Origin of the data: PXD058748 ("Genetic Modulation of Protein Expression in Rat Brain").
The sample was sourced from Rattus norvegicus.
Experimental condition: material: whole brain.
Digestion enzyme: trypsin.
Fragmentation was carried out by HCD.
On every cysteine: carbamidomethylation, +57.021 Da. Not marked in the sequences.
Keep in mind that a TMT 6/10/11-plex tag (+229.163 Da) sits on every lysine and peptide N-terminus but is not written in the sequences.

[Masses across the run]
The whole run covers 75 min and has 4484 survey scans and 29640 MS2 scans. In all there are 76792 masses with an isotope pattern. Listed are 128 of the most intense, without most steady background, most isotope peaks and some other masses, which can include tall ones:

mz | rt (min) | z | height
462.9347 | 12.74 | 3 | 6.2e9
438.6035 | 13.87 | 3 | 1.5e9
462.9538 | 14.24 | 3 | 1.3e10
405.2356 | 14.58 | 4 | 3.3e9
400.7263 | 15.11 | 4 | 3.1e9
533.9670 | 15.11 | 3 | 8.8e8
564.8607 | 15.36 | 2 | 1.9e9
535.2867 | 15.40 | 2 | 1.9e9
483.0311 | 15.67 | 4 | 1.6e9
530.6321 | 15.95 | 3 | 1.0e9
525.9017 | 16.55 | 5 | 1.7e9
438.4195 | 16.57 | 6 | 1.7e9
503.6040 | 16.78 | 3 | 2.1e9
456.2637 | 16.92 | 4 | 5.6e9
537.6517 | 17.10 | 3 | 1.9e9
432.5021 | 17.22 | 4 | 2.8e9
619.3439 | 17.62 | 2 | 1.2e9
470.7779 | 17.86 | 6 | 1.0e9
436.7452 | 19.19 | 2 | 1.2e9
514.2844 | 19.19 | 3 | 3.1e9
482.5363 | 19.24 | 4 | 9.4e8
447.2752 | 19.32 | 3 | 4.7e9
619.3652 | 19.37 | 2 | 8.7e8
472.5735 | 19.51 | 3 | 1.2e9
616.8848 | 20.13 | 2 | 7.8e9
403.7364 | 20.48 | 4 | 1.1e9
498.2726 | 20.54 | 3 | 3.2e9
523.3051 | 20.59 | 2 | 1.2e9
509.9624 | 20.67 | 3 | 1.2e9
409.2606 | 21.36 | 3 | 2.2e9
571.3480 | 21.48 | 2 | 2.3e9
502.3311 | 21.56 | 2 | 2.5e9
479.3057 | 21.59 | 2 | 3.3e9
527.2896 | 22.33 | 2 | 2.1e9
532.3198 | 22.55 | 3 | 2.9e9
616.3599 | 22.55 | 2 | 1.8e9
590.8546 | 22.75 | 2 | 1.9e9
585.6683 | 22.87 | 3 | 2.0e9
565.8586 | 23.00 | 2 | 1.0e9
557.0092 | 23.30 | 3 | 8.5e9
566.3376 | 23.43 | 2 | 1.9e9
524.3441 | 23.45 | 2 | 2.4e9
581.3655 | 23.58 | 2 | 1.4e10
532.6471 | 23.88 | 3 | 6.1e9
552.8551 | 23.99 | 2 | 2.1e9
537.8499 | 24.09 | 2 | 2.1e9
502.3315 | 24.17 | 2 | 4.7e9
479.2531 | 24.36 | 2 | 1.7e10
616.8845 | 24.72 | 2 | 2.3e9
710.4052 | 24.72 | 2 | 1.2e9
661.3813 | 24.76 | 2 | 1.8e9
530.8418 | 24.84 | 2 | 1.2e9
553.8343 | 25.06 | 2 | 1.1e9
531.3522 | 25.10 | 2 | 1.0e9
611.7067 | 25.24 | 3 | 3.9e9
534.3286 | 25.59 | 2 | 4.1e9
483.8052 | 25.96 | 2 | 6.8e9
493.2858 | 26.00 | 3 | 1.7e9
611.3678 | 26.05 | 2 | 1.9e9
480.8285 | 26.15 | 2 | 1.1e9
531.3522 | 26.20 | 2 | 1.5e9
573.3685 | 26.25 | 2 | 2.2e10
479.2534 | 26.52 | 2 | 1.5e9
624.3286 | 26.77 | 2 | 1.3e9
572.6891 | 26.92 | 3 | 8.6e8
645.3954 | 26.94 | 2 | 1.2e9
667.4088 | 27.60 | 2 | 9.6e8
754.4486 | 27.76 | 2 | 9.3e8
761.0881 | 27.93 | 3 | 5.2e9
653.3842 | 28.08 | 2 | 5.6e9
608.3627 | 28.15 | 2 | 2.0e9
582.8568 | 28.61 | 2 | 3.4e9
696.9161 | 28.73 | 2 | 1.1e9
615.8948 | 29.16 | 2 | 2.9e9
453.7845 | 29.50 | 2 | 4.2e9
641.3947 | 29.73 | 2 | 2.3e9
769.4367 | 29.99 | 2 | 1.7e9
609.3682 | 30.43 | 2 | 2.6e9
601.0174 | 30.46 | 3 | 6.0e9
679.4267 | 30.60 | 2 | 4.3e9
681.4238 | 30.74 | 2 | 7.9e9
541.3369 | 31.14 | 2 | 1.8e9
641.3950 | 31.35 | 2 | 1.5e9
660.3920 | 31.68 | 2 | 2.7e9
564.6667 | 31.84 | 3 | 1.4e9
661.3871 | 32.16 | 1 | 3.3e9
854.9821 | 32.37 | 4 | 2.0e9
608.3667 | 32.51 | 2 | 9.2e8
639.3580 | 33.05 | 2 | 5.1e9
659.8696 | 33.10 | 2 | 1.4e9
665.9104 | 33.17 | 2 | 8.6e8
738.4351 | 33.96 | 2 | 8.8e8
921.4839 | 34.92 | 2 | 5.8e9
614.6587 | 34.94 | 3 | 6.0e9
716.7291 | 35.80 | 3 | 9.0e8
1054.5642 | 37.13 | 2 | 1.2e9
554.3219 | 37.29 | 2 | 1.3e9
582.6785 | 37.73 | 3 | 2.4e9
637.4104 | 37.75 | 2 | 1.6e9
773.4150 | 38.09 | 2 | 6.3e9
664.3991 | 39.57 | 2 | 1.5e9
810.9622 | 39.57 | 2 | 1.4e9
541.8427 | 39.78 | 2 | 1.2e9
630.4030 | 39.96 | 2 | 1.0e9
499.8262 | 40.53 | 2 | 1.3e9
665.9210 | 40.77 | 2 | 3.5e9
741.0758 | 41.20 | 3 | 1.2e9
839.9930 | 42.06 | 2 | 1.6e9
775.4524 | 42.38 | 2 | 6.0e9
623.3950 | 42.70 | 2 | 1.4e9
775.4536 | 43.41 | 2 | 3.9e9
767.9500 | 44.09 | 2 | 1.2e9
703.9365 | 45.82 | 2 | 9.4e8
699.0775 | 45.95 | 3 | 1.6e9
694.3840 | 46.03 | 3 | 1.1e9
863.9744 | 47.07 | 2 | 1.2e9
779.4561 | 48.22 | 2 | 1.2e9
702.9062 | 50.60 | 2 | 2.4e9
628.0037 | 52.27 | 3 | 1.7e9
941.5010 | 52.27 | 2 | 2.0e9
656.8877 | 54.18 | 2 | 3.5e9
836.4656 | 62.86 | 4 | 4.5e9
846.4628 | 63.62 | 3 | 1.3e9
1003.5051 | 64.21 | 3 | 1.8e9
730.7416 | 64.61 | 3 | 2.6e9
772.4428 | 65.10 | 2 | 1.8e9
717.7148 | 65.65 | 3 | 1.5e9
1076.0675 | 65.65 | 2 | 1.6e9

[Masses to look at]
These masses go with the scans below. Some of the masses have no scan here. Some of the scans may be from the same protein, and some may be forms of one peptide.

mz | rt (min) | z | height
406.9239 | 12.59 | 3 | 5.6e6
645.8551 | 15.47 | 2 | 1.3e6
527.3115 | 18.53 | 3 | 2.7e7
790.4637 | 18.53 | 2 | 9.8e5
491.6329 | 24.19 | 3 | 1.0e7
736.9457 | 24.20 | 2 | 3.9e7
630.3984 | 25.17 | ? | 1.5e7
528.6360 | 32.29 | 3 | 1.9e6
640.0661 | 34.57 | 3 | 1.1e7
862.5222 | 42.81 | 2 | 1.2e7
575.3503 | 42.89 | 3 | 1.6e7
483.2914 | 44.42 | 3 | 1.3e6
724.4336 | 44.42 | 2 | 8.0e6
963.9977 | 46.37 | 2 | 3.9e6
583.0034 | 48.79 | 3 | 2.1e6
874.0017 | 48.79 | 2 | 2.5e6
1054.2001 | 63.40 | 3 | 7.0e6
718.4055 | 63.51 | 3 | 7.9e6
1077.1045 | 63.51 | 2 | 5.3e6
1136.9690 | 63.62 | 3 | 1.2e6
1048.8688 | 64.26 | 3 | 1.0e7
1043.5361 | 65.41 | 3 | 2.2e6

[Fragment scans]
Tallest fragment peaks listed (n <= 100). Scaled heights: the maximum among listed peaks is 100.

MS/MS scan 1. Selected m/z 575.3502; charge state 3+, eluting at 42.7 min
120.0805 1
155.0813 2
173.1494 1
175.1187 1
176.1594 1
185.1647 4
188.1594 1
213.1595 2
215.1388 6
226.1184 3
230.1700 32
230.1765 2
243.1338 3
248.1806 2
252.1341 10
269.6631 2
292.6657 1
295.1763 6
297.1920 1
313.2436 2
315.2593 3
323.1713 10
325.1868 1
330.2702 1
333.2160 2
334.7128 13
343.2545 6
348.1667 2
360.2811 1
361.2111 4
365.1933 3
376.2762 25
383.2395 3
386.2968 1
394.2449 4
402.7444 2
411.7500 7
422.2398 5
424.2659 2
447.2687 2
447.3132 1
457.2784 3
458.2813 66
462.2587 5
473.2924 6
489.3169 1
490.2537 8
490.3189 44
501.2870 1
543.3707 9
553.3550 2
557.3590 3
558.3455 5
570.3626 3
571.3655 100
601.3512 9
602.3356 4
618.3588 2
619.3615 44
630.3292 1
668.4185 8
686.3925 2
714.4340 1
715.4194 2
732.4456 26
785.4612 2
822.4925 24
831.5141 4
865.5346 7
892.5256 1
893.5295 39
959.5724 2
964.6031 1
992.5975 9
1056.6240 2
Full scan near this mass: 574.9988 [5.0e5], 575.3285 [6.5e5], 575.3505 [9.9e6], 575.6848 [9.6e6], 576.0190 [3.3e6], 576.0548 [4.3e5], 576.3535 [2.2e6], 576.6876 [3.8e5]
Best hit: IDIPPGAVLENK, probability 99%
From: UTP--glucose-1-phosphate uridylyltransferase (Ugp2, A0A9K3Y8H8)
Matched peaks:
- y1, 376.2762
- y2, 490.3189
- y3, 619.3615
- y4, 732.4456
- y5, 831.5141
- y7, 959.5724
- y8, 1056.6240
- b1, 343.2545
- b2, 458.2813
- b3, 571.3655
- b4, 668.4185
- b6, 822.4925
- b7, 893.5295
- b8, 992.5975
- y2-NH3, 473.2924
- y3-H2O, 601.3512
- y3-NH3, 602.3356
- y4-H2O, 714.4340
- y4-NH3, 715.4194
- b3-H2O, 553.3550
- a1, 315.2593
- a3, 543.3707
- a7, 865.5346
- a8, 964.6031
- internal-PG, 155.0813
- internal-VL-CO, 185.1647
- internal-VL, 213.1595
- internal-LE-CO, 215.1388
- internal-PGA, 226.1184
- internal-LE, 243.1338
- internal-PPG, 252.1341
- internal-PPGA, 323.1713
- internal-PGAV, 325.1868
- internal-PPGAV, 422.2398
- intact tag, 230.1700

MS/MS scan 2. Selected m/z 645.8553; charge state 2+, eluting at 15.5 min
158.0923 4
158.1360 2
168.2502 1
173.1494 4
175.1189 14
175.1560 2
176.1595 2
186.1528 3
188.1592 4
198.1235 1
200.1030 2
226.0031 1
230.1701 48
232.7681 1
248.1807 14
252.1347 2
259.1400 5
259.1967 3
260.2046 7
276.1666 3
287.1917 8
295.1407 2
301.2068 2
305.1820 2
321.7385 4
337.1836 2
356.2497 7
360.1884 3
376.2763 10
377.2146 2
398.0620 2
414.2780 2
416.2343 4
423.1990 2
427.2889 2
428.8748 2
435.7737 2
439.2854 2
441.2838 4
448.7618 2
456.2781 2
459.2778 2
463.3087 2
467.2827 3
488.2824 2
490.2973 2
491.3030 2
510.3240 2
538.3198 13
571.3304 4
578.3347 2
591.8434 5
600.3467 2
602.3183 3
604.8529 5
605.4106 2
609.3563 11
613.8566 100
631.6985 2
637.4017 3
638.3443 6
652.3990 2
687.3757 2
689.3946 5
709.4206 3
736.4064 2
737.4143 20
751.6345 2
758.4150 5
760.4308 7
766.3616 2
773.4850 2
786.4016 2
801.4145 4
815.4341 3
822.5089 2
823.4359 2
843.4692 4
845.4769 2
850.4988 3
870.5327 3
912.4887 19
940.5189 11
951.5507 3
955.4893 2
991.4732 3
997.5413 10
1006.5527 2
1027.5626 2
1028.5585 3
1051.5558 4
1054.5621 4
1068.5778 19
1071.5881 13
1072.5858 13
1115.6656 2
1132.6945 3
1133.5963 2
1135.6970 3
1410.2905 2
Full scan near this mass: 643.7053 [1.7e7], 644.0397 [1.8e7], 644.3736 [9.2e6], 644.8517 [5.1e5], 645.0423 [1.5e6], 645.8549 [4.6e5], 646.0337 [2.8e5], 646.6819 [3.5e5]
Best hit: GPM(ox)AAQITTR, probability 90%
From: a variant or close relative of Microtubule-actin cross-linking factor 1 (Macf1, D3ZHV2)
Matched peaks:
- y1, 175.1189
- y2, 276.1666
- y3, 377.2146
- y4, 490.2973
- y6, 689.3946
- y7, 760.4308
- b1, 287.1917
- b4, 602.3183
- b6, 801.4145
- y1-NH3, 158.0923
- y2-NH3, 259.1400
- y3-NH3, 360.1884
- y5-H2O, 600.3467
- y8-CH4SO, 843.4692
- y9-CH4SO, 940.5189
- b3-CH4SO, 467.2827
- b4-CH4SO, 538.3198
- b5-CH4SO, 609.3563
- b6-CH4SO, 737.4143
- b7-CH4SO, 850.4988
- b8-CH4SO, 951.5507
- b8-H2O, 997.5413
- a1, 259.1967
- a2, 356.2497
- parent-CH4SO 2+, 613.8566
- intact tag, 230.1701

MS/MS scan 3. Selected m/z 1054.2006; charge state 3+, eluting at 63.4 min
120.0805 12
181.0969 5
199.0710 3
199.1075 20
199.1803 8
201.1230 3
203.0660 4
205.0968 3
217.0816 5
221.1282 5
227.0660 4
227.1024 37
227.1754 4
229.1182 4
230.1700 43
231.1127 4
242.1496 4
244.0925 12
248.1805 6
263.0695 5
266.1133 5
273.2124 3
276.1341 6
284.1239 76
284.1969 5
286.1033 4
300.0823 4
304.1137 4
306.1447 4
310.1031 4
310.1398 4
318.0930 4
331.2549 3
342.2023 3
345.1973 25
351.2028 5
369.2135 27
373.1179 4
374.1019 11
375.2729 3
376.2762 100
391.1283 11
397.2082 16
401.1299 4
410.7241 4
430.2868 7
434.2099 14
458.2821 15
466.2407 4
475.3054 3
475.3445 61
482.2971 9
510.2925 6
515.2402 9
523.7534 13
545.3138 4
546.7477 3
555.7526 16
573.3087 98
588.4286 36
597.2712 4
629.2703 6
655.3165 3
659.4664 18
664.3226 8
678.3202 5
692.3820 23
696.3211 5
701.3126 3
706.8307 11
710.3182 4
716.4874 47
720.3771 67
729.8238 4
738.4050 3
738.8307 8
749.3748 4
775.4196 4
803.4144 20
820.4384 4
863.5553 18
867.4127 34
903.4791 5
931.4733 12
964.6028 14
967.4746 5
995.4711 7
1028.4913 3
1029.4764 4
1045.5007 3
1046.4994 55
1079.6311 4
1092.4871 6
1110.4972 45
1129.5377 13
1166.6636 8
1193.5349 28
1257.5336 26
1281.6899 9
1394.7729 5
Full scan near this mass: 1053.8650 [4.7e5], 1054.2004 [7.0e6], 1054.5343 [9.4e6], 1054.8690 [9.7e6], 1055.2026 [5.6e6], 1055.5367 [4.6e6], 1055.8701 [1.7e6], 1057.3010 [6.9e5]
Best hit: DLDFM(ox)QDM(ox)PEGLLLDSDTFGALVK, probability 99%
From: 1-phosphatidylinositol-4-phosphate 5-kinase (Pip5k1c, F1M8H6)
Matched peaks:
- y1, 376.2762
- y2, 475.3445
- y3, 588.4286
- y4, 659.4664
- y5, 716.4874
- y6, 863.5553
- y7, 964.6028
- y8, 1079.6311
- y9, 1166.6636
- y10, 1281.6899
- y11, 1394.7729
- b1, 345.1973
- b2, 458.2821
- b3, 573.3087
- b4, 720.3771
- b5, 867.4127
- b6, 995.4711
- b7, 1110.4972
- b8, 1257.5336
- b5-CH4SO, 803.4144
- b6-CH4SO, 931.4733
- b7-CH4SO, 1046.4994
- b7-H2O, 1092.4871
- b8-CH4SO, 1193.5349
- a2, 430.2868
- a3, 545.3138
- a4, 692.3820
- a6, 967.4746
- internal-DT-H2O, 199.0710
- internal-PE-CO, 199.1075
- internal-LL-CO, 199.1803
- internal-LD-CO, 201.1230
- internal-DS, 203.0660
- internal-FG, 205.0968
- internal-DT, 217.0816
- internal-PE, 227.1024
- internal-LL, 227.1754
- internal-LD, 229.1182
- internal-GAL, 242.1496
- internal-QD, 244.0925
- internal-DM(ox), 263.0695
- internal-PEG-H2O, 266.1133
- internal-FGA, 276.1341
- internal-PEG, 284.1239
- internal-GLL, 284.1969
- internal-SDT-H2O, 286.1033
- internal-DSD-H2O, 300.0823
- internal-SDT, 304.1137
- internal-TFG, 306.1447
- internal-DSD, 318.0930
- internal-LLD, 342.2023
- internal-M(ox)QD, 391.1283
- internal-PEGL, 397.2082
- internal-PEGLL, 510.2925
- imm. F, 120.0805
- intact tag, 230.1700

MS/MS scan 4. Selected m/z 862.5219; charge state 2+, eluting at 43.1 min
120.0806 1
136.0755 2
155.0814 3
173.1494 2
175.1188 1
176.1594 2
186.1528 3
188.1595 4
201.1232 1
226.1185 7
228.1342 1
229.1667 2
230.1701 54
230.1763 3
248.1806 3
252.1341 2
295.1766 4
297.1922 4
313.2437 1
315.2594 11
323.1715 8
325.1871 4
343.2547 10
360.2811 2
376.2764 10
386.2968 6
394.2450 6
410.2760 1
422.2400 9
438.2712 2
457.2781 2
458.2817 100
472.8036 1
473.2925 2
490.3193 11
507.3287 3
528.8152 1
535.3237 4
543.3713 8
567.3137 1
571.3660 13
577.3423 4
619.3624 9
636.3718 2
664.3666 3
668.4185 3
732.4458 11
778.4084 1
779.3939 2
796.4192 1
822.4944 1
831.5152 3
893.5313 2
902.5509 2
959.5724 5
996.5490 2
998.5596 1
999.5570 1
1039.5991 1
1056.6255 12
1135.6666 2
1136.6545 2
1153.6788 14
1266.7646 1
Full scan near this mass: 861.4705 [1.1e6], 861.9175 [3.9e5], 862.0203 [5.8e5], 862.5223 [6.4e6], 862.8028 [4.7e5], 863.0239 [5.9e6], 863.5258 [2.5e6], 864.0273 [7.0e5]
Same neutral mass as scan 1, in a different charge state and at about the same time. The peaks in common include scan 1's b7, y1, y2, y3, y4, y5, y7 and y8.
Best hit: IDIPPGAVLENK, probability 99%
From: UTP--glucose-1-phosphate uridylyltransferase (Ugp2, A0A9K3Y8H8)
Matched peaks:
- y1, 376.2764
- y2, 490.3193
- y3, 619.3624
- y4, 732.4458
- y5, 831.5152
- y6, 902.5509
- y7, 959.5724
- y8, 1056.6255
- y8 2+, 528.8152
- y9, 1153.6788
- y9 2+, 577.3423
- y10, 1266.7646
- b1, 343.2547
- b2, 458.2817
- b3, 571.3660
- b4, 668.4185
- b6, 822.4944
- b7, 893.5313
- y2-NH3, 473.2925
- y8-NH3, 1039.5991
- y9-H2O, 1135.6666
- y9-NH3, 1136.6545
- a1, 315.2594
- a3, 543.3713
- internal-PG, 155.0814
- internal-PGA, 226.1185
- internal-GAV, 228.1342
- internal-PPG, 252.1341
- internal-PPGA, 323.1715
- internal-PGAV, 325.1871
- internal-PPGAV, 422.2400
- internal-PGAVL, 438.2712
- internal-PPGAVL, 535.3237
- internal-PGAVLE, 567.3137
- intact tag, 230.1701

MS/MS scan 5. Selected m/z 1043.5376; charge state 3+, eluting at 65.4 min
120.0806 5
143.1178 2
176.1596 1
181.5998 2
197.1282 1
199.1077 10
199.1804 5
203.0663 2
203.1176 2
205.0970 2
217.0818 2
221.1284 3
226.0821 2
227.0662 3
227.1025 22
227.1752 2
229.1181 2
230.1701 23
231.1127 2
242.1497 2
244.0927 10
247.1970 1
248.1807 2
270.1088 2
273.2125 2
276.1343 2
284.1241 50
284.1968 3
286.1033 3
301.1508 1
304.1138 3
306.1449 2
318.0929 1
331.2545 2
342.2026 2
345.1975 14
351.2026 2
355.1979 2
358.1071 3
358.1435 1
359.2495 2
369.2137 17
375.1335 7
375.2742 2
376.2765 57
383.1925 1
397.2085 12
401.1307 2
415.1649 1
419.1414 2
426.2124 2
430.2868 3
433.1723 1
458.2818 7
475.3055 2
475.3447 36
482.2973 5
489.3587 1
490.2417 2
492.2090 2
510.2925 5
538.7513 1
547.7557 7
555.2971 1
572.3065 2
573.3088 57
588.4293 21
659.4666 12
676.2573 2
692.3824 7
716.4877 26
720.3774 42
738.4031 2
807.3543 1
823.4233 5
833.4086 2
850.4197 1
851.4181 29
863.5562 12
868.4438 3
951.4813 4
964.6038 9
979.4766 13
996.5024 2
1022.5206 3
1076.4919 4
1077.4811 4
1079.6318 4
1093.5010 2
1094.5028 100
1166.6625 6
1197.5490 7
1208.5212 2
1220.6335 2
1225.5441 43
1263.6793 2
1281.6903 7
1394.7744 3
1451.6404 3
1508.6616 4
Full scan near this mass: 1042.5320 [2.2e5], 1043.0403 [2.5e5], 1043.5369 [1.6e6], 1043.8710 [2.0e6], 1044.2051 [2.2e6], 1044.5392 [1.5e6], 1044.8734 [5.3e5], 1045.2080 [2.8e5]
Against scan 3, the neutral mass is about 31.99 Da lighter. The peaks in common include scan 3's y4, y5, y6, y7, y8, y9, y10 and y11. Shifted by that mass: that scan's b8 to 1225.5441.
Best hit: DLDFMQDMPEGLLLDSDTFGALVK, probability 99%
From: 1-phosphatidylinositol-4-phosphate 5-kinase (Pip5k1c, F1M8H6)
Matched peaks:
- y1, 376.2765
- y2, 475.3447
- y3, 588.4293
- y4, 659.4666
- y5, 716.4877
- y6, 863.5562
- y7, 964.6038
- y8, 1079.6318
- y9, 1166.6625
- y10, 1281.6903
- y11, 1394.7744
- b1, 345.1975
- b2, 458.2818
- b3, 573.3088
- b4, 720.3774
- b5, 851.4181
- b6, 979.4766
- b7, 1094.5028
- b8, 1225.5441
- b10, 1451.6404
- b11, 1508.6616
- y1-NH3, 359.2495
- y10-H2O, 1263.6793
- b3-H2O, 555.2971
- b5-H2O, 833.4086
- b7-H2O, 1076.4919
- b7-NH3, 1077.4811
- b8-NH3, 1208.5212
- a2, 430.2868
- a4, 692.3824
- a5, 823.4233
- a6, 951.4813
- a8, 1197.5490
- internal-PE-CO, 199.1077
- internal-LL-CO, 199.1804
- internal-DS, 203.0663
- internal-FG, 205.0970
- internal-DT, 217.0818
- internal-PE, 227.1025
- internal-LL, 227.1752
- internal-LD, 229.1181
- internal-GAL, 242.1497
- internal-QD, 244.0927
- internal-FGA, 276.1343
- internal-PEG, 284.1241
- internal-GLL, 284.1968
- internal-SDT-H2O, 286.1033
- internal-SDT, 304.1138
- internal-TFG, 306.1449
- internal-DSD, 318.0929
- internal-LLD, 342.2026
- internal-MPE, 358.1435
- internal-MQD, 375.1335
- internal-PEGL, 397.2085
- internal-MPEG, 415.1649
- internal-DSDT, 419.1414
- internal-PEGLL, 510.2925
- imm. F, 120.0806
- intact tag, 230.1701

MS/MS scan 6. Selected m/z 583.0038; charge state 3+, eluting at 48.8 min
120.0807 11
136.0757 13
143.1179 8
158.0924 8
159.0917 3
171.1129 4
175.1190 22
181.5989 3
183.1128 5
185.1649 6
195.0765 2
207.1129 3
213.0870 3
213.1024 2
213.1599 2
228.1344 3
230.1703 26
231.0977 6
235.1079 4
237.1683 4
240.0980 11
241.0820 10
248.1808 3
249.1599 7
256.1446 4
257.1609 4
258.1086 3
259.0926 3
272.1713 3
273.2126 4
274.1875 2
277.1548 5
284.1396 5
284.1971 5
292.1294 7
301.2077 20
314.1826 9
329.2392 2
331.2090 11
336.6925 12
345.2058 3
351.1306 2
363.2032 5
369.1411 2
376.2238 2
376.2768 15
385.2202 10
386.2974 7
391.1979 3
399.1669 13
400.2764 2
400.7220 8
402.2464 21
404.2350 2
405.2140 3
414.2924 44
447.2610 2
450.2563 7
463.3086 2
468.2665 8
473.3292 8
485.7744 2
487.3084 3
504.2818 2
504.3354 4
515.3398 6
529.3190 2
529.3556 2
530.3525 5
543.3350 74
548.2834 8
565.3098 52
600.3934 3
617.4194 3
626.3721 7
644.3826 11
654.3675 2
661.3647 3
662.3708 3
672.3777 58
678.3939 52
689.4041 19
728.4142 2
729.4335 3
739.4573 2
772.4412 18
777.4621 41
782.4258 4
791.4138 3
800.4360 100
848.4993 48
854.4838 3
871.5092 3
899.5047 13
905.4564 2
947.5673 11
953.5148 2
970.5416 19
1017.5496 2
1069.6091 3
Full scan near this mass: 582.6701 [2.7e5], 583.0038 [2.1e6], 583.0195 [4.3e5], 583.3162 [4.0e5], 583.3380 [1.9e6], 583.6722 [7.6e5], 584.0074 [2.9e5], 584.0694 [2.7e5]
Best hit: AIEEQVAVIYAGVR, probability 99%
From: ATP synthase F(1) complex subunit alpha, mitochondrial (Atp5f1a, P15999)
Matched peaks:
- y1, 175.1190
- y2, 274.1875
- y3, 331.2090
- y4, 402.2464
- y5, 565.3098
- y6, 678.3939
- y7, 777.4621
- y8, 848.4993
- y9, 947.5673
- b1, 301.2077
- b2, 414.2924
- b3, 543.3350
- b4, 672.3777
- b5, 800.4360
- b6, 899.5047
- b7, 970.5416
- b8, 1069.6091
- y1-NH3, 158.0924
- y2-NH3, 257.1609
- y3-NH3, 314.1826
- y4-NH3, 385.2202
- y5-NH3, 548.2834
- y6-NH3, 661.3647
- b4-H2O, 654.3675
- b5-H2O, 782.4258
- b7-NH3, 953.5148
- a1, 273.2126
- a2, 386.2974
- a3, 515.3398
- a4, 644.3826
- a5, 772.4412
- a6, 871.5092
- internal-VA-CO, 143.1179
- internal-VA, 171.1129
- internal-VI-CO, 185.1649
- internal-YA-CO, 207.1129
- internal-VI, 213.1599
- internal-QV, 228.1344
- internal-EE-CO, 231.0977
- internal-YA, 235.1079
- internal-EQ-H2O, 240.0980
- internal-EE-H2O, 241.0820
- internal-IY-CO, 249.1599
- internal-EQ, 258.1086
- internal-EE, 259.0926
- internal-IY, 277.1548
- internal-AVI, 284.1971
- internal-YAG, 292.1294
- internal-VIY, 376.2238
- internal-YAGV, 391.1979
- internal-IYAG, 405.2140
- internal-AVIY, 447.2610
- imm. Y, 136.0757
- intact tag, 230.1703
Further peaks fit a co-eluting peptide: SVLAETEGILQK [z=3] - y1 376.2768, y2 504.3354, b3 529.3556, b4 600.3934, y3 617.4194, b5 729.4335

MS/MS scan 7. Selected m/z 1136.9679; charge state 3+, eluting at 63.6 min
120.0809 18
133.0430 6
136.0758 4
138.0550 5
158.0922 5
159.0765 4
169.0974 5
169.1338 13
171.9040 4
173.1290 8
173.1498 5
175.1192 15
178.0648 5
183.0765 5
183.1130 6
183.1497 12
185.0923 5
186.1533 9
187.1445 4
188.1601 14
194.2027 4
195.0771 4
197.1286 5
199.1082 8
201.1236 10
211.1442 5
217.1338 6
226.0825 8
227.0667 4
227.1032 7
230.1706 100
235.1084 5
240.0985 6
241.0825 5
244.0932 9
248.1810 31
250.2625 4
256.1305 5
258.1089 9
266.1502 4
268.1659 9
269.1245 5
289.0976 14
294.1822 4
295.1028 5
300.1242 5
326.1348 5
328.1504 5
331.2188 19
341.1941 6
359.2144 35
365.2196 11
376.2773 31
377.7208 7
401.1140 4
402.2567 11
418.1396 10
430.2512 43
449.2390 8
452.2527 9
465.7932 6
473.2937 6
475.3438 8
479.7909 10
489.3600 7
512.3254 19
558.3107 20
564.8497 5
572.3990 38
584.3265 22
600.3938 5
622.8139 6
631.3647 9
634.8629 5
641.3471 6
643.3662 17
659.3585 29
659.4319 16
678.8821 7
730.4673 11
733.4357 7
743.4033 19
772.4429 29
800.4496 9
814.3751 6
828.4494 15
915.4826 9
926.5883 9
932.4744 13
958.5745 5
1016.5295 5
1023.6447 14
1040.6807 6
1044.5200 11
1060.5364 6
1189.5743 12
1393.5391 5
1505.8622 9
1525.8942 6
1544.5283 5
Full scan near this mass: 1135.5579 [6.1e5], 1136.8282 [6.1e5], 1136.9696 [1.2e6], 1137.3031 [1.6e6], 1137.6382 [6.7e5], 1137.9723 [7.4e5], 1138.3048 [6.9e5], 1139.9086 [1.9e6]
Best hit: EAQTLCQELSLLIGEQYLKDELK, probability 99%
From: Microtubule-actin cross-linking factor 1 (Macf1, D3ZHV2)
Matched peaks:
- y1, 376.2773
- y2, 489.3600
- y4, 733.4357
- b1, 359.2144
- b2, 430.2512
- b3, 558.3107
- b4, 659.3585
- b5, 772.4429
- b6, 932.4744
- b7, 1060.5364
- b8, 1189.5743
- y3-H2O, 600.3938
- b4-H2O, 641.3471
- a1, 331.2188
- a2, 402.2567
- a4, 631.3647
- internal-CQE, 418.1396
- imm. C(cam), 133.0430
- imm. Y, 136.0758
- intact tag, 230.1706

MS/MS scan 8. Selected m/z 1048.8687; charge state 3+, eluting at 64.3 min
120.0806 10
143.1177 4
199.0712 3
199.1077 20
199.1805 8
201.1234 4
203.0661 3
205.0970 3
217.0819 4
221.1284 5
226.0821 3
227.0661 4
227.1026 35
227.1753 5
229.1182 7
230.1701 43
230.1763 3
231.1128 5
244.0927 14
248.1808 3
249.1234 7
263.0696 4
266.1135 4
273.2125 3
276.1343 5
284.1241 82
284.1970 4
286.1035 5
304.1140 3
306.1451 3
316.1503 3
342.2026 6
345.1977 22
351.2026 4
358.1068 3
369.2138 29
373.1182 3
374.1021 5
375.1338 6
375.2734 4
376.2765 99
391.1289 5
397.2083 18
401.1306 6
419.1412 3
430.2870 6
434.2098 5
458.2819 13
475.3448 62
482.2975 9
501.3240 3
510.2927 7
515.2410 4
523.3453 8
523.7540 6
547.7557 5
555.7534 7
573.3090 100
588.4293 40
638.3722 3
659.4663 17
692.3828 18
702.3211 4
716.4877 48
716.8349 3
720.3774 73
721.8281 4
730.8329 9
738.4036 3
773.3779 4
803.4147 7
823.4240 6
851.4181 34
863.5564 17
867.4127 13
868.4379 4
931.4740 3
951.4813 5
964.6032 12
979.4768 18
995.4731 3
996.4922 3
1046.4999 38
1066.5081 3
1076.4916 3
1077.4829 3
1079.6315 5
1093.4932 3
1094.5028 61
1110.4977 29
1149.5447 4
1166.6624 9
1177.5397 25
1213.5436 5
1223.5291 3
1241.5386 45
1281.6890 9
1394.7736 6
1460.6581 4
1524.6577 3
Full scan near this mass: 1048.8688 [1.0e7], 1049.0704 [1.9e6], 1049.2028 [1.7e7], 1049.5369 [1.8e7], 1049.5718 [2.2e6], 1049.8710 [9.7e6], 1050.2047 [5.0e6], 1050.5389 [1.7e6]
Compared with scan 3, this peptide measures about 16.00 Da lighter. Shared peaks include scan 3's y4, y5, y6, y7, y8, y9, y10 and y11. Moved by the same mass: that scan's b5 to 851.4181, b6 to 979.4768, b7 to 1094.5028, b8 to 1241.5386.
Best hit: DLDFMQDM(ox)PEGLLLDSDTFGALVK, probability 90%; DLDFM(ox)QDMPEGLLLDSDTFGALVK, probability 5%
From: 1-phosphatidylinositol-4-phosphate 5-kinase (Pip5k1c, F1M8H6)
Matched peaks for the first candidate:
- y1, 376.2765
- y2, 475.3448
- y3, 588.4293
- y4, 659.4663
- y5, 716.4877
- y6, 863.5564
- y7, 964.6032
- y8, 1079.6315
- y9, 1166.6624
- y10, 1281.6890
- y11, 1394.7736
- b1, 345.1977
- b2, 458.2819
- b3, 573.3090
- b4, 720.3774
- b5, 851.4181
- b6, 979.4768
- b7, 1094.5028
- b8, 1241.5386
- b11, 1524.6577
- b7-H2O, 1076.4916
- b7-NH3, 1077.4829
- b8-CH4SO, 1177.5397
- b8-H2O, 1223.5291
- b11-CH4SO, 1460.6581
- a2, 430.2870
- a4, 692.3828
- a5, 823.4240
- a6, 951.4813
- a7, 1066.5081
- a8, 1213.5436
- internal-DT-H2O, 199.0712
- internal-PE-CO, 199.1077
- internal-LL-CO, 199.1805
- internal-LD-CO, 201.1234
- internal-DS, 203.0661
- internal-FG, 205.0970
- internal-DT, 217.0819
- internal-TF-CO, 221.1284
- internal-PE, 227.1026
- internal-LL, 227.1753
- internal-LD, 229.1182
- internal-TF-H2O, 231.1128
- internal-QD, 244.0927
- internal-TF, 249.1234
- internal-DM(ox), 263.0696
- internal-PEG-H2O, 266.1135
- internal-FGA, 276.1343
- internal-PEG, 284.1241
- internal-GLL, 284.1970
- internal-SDT-H2O, 286.1035
- internal-SDT, 304.1140
- internal-TFG, 306.1451
- internal-LDS, 316.1503
- internal-LLD, 342.2026
- internal-MQD, 375.1338
- internal-QDM(ox), 391.1289
- internal-PEGL, 397.2083
- internal-DSDT, 419.1412
- internal-PEGLL, 510.2927
- imm. F, 120.0806
- intact tag, 230.1701

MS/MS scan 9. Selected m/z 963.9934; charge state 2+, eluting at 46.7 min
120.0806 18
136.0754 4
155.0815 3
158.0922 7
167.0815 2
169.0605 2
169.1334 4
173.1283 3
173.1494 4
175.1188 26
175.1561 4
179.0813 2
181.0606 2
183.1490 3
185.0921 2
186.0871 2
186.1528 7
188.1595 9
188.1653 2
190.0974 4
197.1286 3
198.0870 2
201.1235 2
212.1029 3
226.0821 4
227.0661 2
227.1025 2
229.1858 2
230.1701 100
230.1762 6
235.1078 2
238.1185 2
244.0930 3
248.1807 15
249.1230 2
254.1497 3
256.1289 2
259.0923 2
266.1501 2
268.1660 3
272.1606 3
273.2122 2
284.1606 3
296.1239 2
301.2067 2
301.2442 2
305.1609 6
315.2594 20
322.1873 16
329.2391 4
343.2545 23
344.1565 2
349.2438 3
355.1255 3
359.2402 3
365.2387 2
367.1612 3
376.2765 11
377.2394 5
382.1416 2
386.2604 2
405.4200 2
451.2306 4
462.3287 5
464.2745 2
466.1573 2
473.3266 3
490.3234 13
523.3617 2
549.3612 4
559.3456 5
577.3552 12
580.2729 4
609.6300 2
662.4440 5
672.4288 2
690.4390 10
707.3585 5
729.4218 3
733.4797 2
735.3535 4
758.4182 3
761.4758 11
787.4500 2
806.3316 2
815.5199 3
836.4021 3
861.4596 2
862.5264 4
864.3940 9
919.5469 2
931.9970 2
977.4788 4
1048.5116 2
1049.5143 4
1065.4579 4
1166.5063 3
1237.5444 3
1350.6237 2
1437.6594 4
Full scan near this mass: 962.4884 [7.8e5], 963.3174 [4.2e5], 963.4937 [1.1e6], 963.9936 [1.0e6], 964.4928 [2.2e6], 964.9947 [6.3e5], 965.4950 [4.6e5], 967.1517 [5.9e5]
Best hit: LFSLATGGQNEEEFR, probability 99%
From: Dedicator of cytokinesis protein 4 (Dock4, A0A8I5ZNR8)
Matched peaks:
- y1, 175.1188
- y2, 322.1873
- y3, 451.2306
- y4, 580.2729
- y9, 1065.4579
- y10, 1166.5063
- y11, 1237.5444
- y12, 1350.6237
- y13, 1437.6594
- b1, 343.2545
- b2, 490.3234
- b3, 577.3552
- b4, 690.4390
- b5, 761.4758
- b6, 862.5264
- b7, 919.5469
- y1-NH3, 158.0922
- y2-NH3, 305.1609
- y6-NH3, 806.3316
- b3-H2O, 559.3456
- b4-H2O, 672.4288
- a1, 315.2594
- a2, 462.3287
- a3, 549.3612
- a4, 662.4440
- a5, 733.4797
- internal-SLA-H2O, 254.1497
- internal-SLA, 272.1606
- internal-TGGQ, 344.1565
- imm. F, 120.0806
- intact tag, 230.1701

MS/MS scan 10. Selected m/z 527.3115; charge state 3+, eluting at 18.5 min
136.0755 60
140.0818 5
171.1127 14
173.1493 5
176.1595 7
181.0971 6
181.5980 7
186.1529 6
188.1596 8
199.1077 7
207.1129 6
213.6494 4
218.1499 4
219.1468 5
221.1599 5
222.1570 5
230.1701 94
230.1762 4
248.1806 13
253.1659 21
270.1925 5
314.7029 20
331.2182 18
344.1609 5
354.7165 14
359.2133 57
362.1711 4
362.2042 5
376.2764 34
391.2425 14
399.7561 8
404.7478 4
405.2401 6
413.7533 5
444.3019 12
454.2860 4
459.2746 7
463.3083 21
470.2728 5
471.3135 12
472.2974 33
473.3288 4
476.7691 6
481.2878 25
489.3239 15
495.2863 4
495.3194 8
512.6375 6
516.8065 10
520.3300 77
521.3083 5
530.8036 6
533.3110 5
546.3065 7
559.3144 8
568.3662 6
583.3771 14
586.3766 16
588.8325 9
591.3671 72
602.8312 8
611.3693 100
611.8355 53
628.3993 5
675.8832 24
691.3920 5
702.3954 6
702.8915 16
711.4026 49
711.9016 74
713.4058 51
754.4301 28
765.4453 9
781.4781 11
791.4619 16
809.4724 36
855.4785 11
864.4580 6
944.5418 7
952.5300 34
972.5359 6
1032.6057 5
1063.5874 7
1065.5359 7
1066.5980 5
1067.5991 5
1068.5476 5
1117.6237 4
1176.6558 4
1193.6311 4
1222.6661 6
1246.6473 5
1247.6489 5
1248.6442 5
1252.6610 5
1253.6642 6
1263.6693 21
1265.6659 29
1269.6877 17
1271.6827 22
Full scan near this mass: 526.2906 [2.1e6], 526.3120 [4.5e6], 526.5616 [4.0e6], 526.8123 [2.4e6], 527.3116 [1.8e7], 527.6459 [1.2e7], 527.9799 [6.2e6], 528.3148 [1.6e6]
Best hit: EIRPTYAGSK, probability 99%
From: Cyclin-dependent kinase 2 associated protein 1 (Cdk2ap1, A0ABK0L1Q5)
Matched peaks:
- y1, 376.2764
- y2, 463.3083
- y3, 520.3300
- y4, 591.3671
- y5, 754.4301
- y6, 855.4785
- y7, 952.5300
- y7 2+, 476.7691
- b1, 359.2133
- b2, 472.2974
- b3, 628.3993
- b3 2+, 314.7029
- b5 2+, 413.7533
- b6 2+, 495.2863
- b7 2+, 530.8036
- b8, 1117.6237
- b8 2+, 559.3144
- b9 2+, 602.8312
- y8-NH3 2+, 546.3065
- b2-H2O, 454.2860
- b4-NH3 2+, 354.7165
- b5-NH3, 809.4724
- b5-H2O 2+, 404.7478
- b5-NH3 2+, 405.2401
- b6-NH3, 972.5359
- a1, 331.2182
- a2, 444.3019
- parent-H2O 3+, 521.3083
- internal-PT-CO, 171.1127
- internal-PT-H2O, 181.0971
- internal-PT, 199.1077
- internal-IR, 270.1925
- internal-PTY-H2O, 344.1609
- internal-PTY, 362.1711
- imm. Y, 136.0755
- intact tag, 230.1701

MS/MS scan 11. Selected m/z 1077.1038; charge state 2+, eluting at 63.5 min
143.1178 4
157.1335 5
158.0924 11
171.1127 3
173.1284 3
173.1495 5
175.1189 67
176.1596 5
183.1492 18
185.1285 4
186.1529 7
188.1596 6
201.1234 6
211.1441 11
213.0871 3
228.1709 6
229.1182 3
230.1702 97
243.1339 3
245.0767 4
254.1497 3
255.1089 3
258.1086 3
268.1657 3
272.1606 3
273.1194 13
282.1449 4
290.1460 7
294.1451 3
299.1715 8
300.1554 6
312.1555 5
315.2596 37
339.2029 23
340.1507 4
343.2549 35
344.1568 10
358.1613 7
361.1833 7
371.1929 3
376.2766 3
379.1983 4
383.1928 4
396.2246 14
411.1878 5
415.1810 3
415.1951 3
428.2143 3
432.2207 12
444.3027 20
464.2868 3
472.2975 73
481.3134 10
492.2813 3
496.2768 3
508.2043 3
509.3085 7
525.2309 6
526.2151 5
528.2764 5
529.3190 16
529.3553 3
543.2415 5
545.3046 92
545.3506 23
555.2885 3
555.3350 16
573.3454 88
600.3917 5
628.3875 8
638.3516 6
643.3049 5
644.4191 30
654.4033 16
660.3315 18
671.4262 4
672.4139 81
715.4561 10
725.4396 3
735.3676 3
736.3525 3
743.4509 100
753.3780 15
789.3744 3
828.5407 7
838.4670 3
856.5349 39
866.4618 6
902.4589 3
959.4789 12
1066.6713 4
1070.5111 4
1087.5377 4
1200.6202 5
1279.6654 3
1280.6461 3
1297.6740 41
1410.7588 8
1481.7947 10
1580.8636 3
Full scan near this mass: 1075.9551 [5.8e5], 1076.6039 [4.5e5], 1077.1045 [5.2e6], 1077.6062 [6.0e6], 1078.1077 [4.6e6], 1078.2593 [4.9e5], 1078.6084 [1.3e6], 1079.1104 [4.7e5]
Best hit: LETVALPLQGLEDLAADR, probability 99%
From: Microtubule-actin cross-linking factor 1 (Macf1, D3ZHV2)
Matched peaks:
- y1, 175.1189
- y2, 290.1460
- y3, 361.1833
- y4, 432.2207
- y5, 545.3046
- y6, 660.3315
- y7, 789.3744
- y8, 902.4589
- y9, 959.4789
- y10, 1087.5377
- y11, 1200.6202
- y12, 1297.6740
- y13, 1410.7588
- y14, 1481.7947
- y15, 1580.8636
- b1, 343.2549
- b2, 472.2975
- b3, 573.3454
- b4, 672.4139
- b5, 743.4509
- b6, 856.5349
- b8, 1066.6713
- y1-NH3, 158.0924
- y2-NH3, 273.1194
- y3-NH3, 344.1568
- y4-NH3, 415.1951
- y5-NH3, 528.2764
- y6-NH3, 643.3049
- y10-NH3, 1070.5111
- y12-H2O, 1279.6654
- y12-NH3, 1280.6461
- b3-H2O, 555.3350
- b4-H2O, 654.4033
- b5-H2O, 725.4396
- a1, 315.2596
- a2, 444.3027
- a3, 545.3506
- a4, 644.4191
- a5, 715.4561
- a6, 828.5407
- internal-VA-CO, 143.1178
- internal-AL-CO, 157.1335
- internal-VA, 171.1127
- internal-TV-CO, 173.1284
- internal-LP-CO, 183.1492
- internal-AL, 185.1285
- internal-TV, 201.1234
- internal-LP, 211.1441
- internal-DL, 229.1182
- internal-LE, 243.1339
- internal-ED, 245.0767
- internal-TVA-H2O, 254.1497
- internal-AAD, 258.1086
- internal-TVA, 272.1606
- internal-GLE-H2O, 282.1449
- internal-LQG, 299.1715
- internal-GLE, 300.1554
- internal-PLQ, 339.2029
- internal-LED-H2O, 340.1507
- internal-LED, 358.1613
- internal-DLAA, 371.1929
- internal-PLQG, 396.2246
- internal-GLED, 415.1810
- internal-QGLE, 428.2143
- internal-PLQGL, 509.3085
- internal-PLQGLE, 638.3516
- intact tag, 230.1702

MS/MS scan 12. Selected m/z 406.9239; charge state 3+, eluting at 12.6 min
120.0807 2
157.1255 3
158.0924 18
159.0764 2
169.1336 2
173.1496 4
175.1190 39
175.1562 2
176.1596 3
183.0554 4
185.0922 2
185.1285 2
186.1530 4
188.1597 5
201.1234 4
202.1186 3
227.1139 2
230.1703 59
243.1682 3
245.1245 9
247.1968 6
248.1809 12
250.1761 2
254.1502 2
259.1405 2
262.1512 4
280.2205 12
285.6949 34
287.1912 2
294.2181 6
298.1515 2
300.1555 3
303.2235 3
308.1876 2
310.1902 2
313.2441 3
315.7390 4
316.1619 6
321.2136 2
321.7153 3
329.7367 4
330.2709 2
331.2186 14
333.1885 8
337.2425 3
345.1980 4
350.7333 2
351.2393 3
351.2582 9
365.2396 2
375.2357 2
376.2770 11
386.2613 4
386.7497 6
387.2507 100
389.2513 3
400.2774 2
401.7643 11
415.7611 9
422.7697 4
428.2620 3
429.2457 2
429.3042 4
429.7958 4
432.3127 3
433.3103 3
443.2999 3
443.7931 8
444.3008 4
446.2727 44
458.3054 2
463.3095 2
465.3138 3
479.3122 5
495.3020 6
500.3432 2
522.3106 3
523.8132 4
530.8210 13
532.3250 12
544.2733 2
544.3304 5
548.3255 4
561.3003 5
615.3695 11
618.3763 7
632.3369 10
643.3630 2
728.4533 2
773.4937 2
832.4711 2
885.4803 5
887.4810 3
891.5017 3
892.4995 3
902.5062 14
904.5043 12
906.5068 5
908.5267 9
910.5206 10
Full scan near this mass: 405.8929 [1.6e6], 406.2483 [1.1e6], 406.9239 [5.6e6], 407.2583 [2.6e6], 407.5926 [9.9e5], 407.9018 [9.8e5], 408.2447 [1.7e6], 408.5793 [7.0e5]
Best hit: KADIASR, probability 99%
From: High affinity immunoglobulin epsilon receptor subunit gamma (Fcer1g, P20411)
Matched peaks:
- y1, 175.1190
- y2, 262.1512
- y3, 333.1885
- y4, 446.2727
- y5, 561.3003
- y6, 632.3369
- b1 2+, 294.2181
- b2 2+, 329.7367
- b3, 773.4937
- b3 2+, 387.2507
- b4 2+, 443.7931
- b5 2+, 479.3122
- y1-NH3, 158.0924
- y2-NH3, 245.1245
- y3-NH3, 316.1619
- y4-H2O, 428.2620
- y4-NH3, 429.2457
- y5-NH3, 544.2733
- internal-ADI, 300.1555
- intact tag, 230.1703

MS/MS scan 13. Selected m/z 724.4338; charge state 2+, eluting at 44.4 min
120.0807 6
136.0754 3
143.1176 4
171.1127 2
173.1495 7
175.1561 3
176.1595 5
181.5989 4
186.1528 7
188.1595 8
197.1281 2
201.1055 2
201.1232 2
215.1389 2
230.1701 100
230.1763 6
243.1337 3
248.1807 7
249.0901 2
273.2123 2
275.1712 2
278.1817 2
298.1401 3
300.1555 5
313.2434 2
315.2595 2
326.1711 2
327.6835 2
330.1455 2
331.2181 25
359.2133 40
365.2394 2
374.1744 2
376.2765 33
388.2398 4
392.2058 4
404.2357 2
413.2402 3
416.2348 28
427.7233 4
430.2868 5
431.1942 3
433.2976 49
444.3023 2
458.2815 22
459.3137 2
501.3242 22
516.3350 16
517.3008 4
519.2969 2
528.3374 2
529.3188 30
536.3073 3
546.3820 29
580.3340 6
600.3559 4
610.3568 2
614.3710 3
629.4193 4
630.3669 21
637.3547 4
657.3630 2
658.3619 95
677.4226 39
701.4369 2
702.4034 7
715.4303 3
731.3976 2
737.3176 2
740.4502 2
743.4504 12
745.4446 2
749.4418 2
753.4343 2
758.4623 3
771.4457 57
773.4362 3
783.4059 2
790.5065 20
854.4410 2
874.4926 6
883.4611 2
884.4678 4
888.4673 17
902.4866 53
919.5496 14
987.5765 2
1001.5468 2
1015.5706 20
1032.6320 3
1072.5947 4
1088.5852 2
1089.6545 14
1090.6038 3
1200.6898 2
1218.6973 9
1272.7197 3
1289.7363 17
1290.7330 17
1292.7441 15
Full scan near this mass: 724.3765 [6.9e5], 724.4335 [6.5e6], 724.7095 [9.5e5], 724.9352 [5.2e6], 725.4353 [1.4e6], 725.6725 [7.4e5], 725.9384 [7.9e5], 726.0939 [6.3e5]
Best hit: EGLEIMIGK, probability 99%
From: Ubiquitin carboxyl-terminal hydrolase CYLD (Cyld, Q66H62)
Matched peaks:
- y1, 376.2765
- y2, 433.2976
- y3, 546.3820
- y4, 677.4226
- y5, 790.5065
- y6, 919.5496
- y7, 1032.6320
- y8, 1089.6545
- b1, 359.2133
- b2, 416.2348
- b3, 529.3188
- b4, 658.3619
- b5, 771.4457
- b6, 902.4866
- b7, 1015.5706
- b8, 1072.5947
- b5-H2O, 753.4343
- b6-H2O, 884.4678
- a1, 331.2181
- a2, 388.2398
- a3, 501.3242
- a4, 630.3669
- a5, 743.4504
- a6, 874.4926
- a7, 987.5765
- parent-H2O 2+, 715.4303
- internal-GL-CO, 143.1176
- internal-GL, 171.1127
- internal-LE-CO, 215.1389
- internal-LE, 243.1337
- internal-GLE, 300.1555
- internal-EIM, 374.1744
- internal-GLEI, 413.2402
- intact tag, 230.1701

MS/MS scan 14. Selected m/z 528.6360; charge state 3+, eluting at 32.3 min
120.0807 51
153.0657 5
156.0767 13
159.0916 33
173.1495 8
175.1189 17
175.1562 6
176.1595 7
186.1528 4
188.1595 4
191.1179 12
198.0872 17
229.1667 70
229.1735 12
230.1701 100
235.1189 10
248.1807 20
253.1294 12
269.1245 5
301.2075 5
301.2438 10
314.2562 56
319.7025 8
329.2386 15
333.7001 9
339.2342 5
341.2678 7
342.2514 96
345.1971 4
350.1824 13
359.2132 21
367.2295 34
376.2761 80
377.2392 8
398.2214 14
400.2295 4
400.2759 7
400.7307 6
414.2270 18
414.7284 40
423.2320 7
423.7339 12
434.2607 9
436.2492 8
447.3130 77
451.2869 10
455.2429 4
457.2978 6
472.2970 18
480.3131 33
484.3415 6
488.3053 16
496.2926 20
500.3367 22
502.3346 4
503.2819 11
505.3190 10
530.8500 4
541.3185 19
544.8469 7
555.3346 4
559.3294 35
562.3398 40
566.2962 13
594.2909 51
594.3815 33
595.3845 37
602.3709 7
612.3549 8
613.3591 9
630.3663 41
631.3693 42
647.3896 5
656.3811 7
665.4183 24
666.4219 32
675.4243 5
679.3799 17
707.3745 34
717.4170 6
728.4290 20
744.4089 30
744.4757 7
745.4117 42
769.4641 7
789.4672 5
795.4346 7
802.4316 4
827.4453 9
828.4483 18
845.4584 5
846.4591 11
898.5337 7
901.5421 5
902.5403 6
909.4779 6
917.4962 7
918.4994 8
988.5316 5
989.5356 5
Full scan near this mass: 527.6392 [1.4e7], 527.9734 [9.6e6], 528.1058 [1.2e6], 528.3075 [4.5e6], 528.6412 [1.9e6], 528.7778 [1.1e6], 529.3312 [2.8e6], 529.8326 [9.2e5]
Best hit: HLWENLGEK, probability 99%
From: Microtubule-actin cross-linking factor 1 (Macf1, D3ZHV2)
Matched peaks:
- y1, 376.2761
- y2, 505.3190
- y3, 562.3398
- y4, 675.4243
- y5, 789.4672
- b1, 367.2295
- b2, 480.3131
- b3 2+, 333.7001
- b4, 795.4346
- b4 2+, 398.2214
- b5, 909.4779
- b5 2+, 455.2429
- a1, 339.2342
- imm. W, 159.0916
- intact tag, 230.1701

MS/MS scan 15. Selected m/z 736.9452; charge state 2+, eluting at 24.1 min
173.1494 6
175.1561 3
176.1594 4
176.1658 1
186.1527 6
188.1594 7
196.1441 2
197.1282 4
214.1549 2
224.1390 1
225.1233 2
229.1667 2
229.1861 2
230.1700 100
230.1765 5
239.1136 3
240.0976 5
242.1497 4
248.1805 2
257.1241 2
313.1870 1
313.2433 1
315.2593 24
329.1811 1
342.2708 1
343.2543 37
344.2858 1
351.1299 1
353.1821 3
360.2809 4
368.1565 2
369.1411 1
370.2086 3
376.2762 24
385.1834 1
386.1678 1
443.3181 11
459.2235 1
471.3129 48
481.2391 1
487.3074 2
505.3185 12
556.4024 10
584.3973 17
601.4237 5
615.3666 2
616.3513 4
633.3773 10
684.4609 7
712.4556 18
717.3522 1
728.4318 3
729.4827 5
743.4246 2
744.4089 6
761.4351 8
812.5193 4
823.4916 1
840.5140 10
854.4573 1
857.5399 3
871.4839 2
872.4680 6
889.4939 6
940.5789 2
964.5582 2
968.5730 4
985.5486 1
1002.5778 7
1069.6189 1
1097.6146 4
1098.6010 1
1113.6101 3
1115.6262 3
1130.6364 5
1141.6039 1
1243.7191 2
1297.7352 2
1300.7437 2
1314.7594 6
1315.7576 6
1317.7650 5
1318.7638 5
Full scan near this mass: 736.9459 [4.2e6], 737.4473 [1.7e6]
Best hit: LQLQQQEK, probability 99%
From: Microtubule-actin cross-linking factor 1 (Macf1, D3ZHV2)
Matched peaks:
- y1, 376.2762
- y2, 505.3185
- y3, 633.3773
- y4, 761.4351
- y5, 889.4939
- y6, 1002.5778
- y7, 1130.6364
- b1, 343.2543
- b2, 471.3129
- b3, 584.3973
- b4, 712.4556
- b5, 840.5140
- b6, 968.5730
- b7, 1097.6146
- y2-H2O, 487.3074
- y3-H2O, 615.3666
- y3-NH3, 616.3513
- y4-H2O, 743.4246
- y4-NH3, 744.4089
- y5-H2O, 871.4839
- y5-NH3, 872.4680
- y6-NH3, 985.5486
- y7-NH3, 1113.6101
- b5-NH3, 823.4916
- a1, 315.2593
- a2, 443.3181
- a3, 556.4024
- a4, 684.4609
- a5, 812.5193
- a6, 940.5789
- a7, 1069.6189
- parent-NH3 2+, 728.4318
- internal-QL-CO, 214.1549
- internal-QL, 242.1497
- internal-QQ, 257.1241
- internal-QQE-H2O, 368.1565
- internal-QLQ, 370.2086
- internal-QQQ, 385.1834
- internal-QQE, 386.1678
- intact tag, 230.1700

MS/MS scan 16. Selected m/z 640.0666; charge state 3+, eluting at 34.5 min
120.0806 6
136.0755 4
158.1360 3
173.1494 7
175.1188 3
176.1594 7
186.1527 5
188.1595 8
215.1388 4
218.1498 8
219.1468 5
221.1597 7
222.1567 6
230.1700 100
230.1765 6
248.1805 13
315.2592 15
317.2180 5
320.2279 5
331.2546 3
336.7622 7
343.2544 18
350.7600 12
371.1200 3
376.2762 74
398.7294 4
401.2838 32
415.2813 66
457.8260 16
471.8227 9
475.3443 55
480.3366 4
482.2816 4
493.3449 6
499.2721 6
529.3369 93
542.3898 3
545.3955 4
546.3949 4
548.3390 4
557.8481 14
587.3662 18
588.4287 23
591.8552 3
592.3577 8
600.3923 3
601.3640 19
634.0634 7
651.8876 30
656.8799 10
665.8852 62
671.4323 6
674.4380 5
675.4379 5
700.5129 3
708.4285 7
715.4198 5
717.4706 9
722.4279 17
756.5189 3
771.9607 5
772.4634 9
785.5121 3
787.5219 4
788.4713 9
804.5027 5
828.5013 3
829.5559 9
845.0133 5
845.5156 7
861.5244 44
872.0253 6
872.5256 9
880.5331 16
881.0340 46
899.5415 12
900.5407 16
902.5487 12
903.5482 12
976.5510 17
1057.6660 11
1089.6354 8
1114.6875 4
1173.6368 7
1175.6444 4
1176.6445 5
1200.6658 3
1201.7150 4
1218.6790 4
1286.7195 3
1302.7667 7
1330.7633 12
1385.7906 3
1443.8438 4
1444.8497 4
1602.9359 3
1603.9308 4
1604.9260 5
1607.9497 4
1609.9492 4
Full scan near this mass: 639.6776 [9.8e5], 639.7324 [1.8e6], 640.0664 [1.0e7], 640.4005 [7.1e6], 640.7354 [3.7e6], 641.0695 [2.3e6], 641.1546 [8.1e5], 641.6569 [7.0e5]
Best hit: LKEIDGSEIVK, probability 99%
From: Dedicator of cytokinesis protein 4 (Dock4, A0A8I5ZNR8)
Matched peaks:
- y1, 376.2762
- y2, 475.3443
- y3, 588.4287
- y4, 717.4706
- y5, 804.5027
- y6, 861.5244
- y7, 976.5510
- y8, 1089.6354
- y9, 1218.6790
- y10 2+, 788.4713
- b1, 343.2544
- b2, 700.5129
- b2 2+, 350.7600
- b3, 829.5559
- b3 2+, 415.2813
- b4 2+, 471.8227
- b5, 1057.6660
- b5 2+, 529.3369
- b6, 1114.6875
- b6 2+, 557.8481
- b7, 1201.7150
- b7 2+, 601.3640
- b8, 1330.7633
- b8 2+, 665.8852
- b9, 1443.8438
- b9 2+, 722.4279
- b10 2+, 771.9607
- y9-H2O, 1200.6658
- b7-H2O 2+, 592.3577
- b8-H2O 2+, 656.8799
- a1, 315.2592
- a8, 1302.7667
- parent-H2O 3+, 634.0634
- internal-KEI, 600.3923
- internal-KEID, 715.4198
- intact tag, 230.1700
- b10 2+ iso1, 772.4634
- b9 iso1, 1444.8497

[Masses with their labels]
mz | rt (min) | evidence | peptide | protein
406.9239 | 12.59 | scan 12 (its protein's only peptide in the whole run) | KADIASR | Fcer1g (rests on one peptide)
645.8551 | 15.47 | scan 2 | GPM(ox)AAQITTR | a variant or close relative of Macf1
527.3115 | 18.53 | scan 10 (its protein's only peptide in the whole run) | EIRPTYAGSK | Cdk2ap1 (rests on one peptide)
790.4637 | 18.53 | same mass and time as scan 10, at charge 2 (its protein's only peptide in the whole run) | EIRPTYAGSK | Cdk2ap1 (rests on one peptide)
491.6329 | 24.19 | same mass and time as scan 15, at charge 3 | LQLQQQEK | Macf1
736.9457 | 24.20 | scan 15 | LQLQQQEK | Macf1
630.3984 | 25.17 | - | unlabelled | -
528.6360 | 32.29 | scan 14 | HLWENLGEK | Macf1
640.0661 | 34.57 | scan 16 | LKEIDGSEIVK | Dock4
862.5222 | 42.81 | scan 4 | IDIPPGAVLENK | Ugp2
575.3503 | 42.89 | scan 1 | IDIPPGAVLENK | Ugp2
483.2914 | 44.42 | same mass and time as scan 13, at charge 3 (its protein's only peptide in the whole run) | EGLEIMIGK | Cyld (rests on one peptide)
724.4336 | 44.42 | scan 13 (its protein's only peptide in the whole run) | EGLEIMIGK | Cyld (rests on one peptide)
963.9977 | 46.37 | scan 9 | LFSLATGGQNEEEFR | Dock4
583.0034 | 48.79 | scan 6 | AIEEQVAVIYAGVR | Atp5f1a
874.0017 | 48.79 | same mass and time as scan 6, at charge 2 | AIEEQVAVIYAGVR | Atp5f1a
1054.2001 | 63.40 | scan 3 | DLDFM(ox)QDM(ox)PEGLLLDSDTFGALVK | Pip5k1c
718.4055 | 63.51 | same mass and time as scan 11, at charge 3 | LETVALPLQGLEDLAADR | Macf1
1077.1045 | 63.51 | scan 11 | LETVALPLQGLEDLAADR | Macf1
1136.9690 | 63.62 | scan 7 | EAQTLCQELSLLIGEQYLKDELK | Macf1
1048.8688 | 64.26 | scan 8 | DLDFMQDM(ox)PEGLLLDSDTFGALVK (site uncertain) | Pip5k1c
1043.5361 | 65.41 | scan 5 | DLDFMQDMPEGLLLDSDTFGALVK | Pip5k1c

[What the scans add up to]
- Scans 2, 7, 11, 14 and 15: 5 peptides of Microtubule-actin cross-linking factor 1 (Macf1, D3ZHV2) or of its close relatives.
- Scans 9 and 16: 2 peptides of Dedicator of cytokinesis protein 4 (Dock4, A0A8I5ZNR8). These scans cover residues 604-614 and 718-732 of its 1978 residues.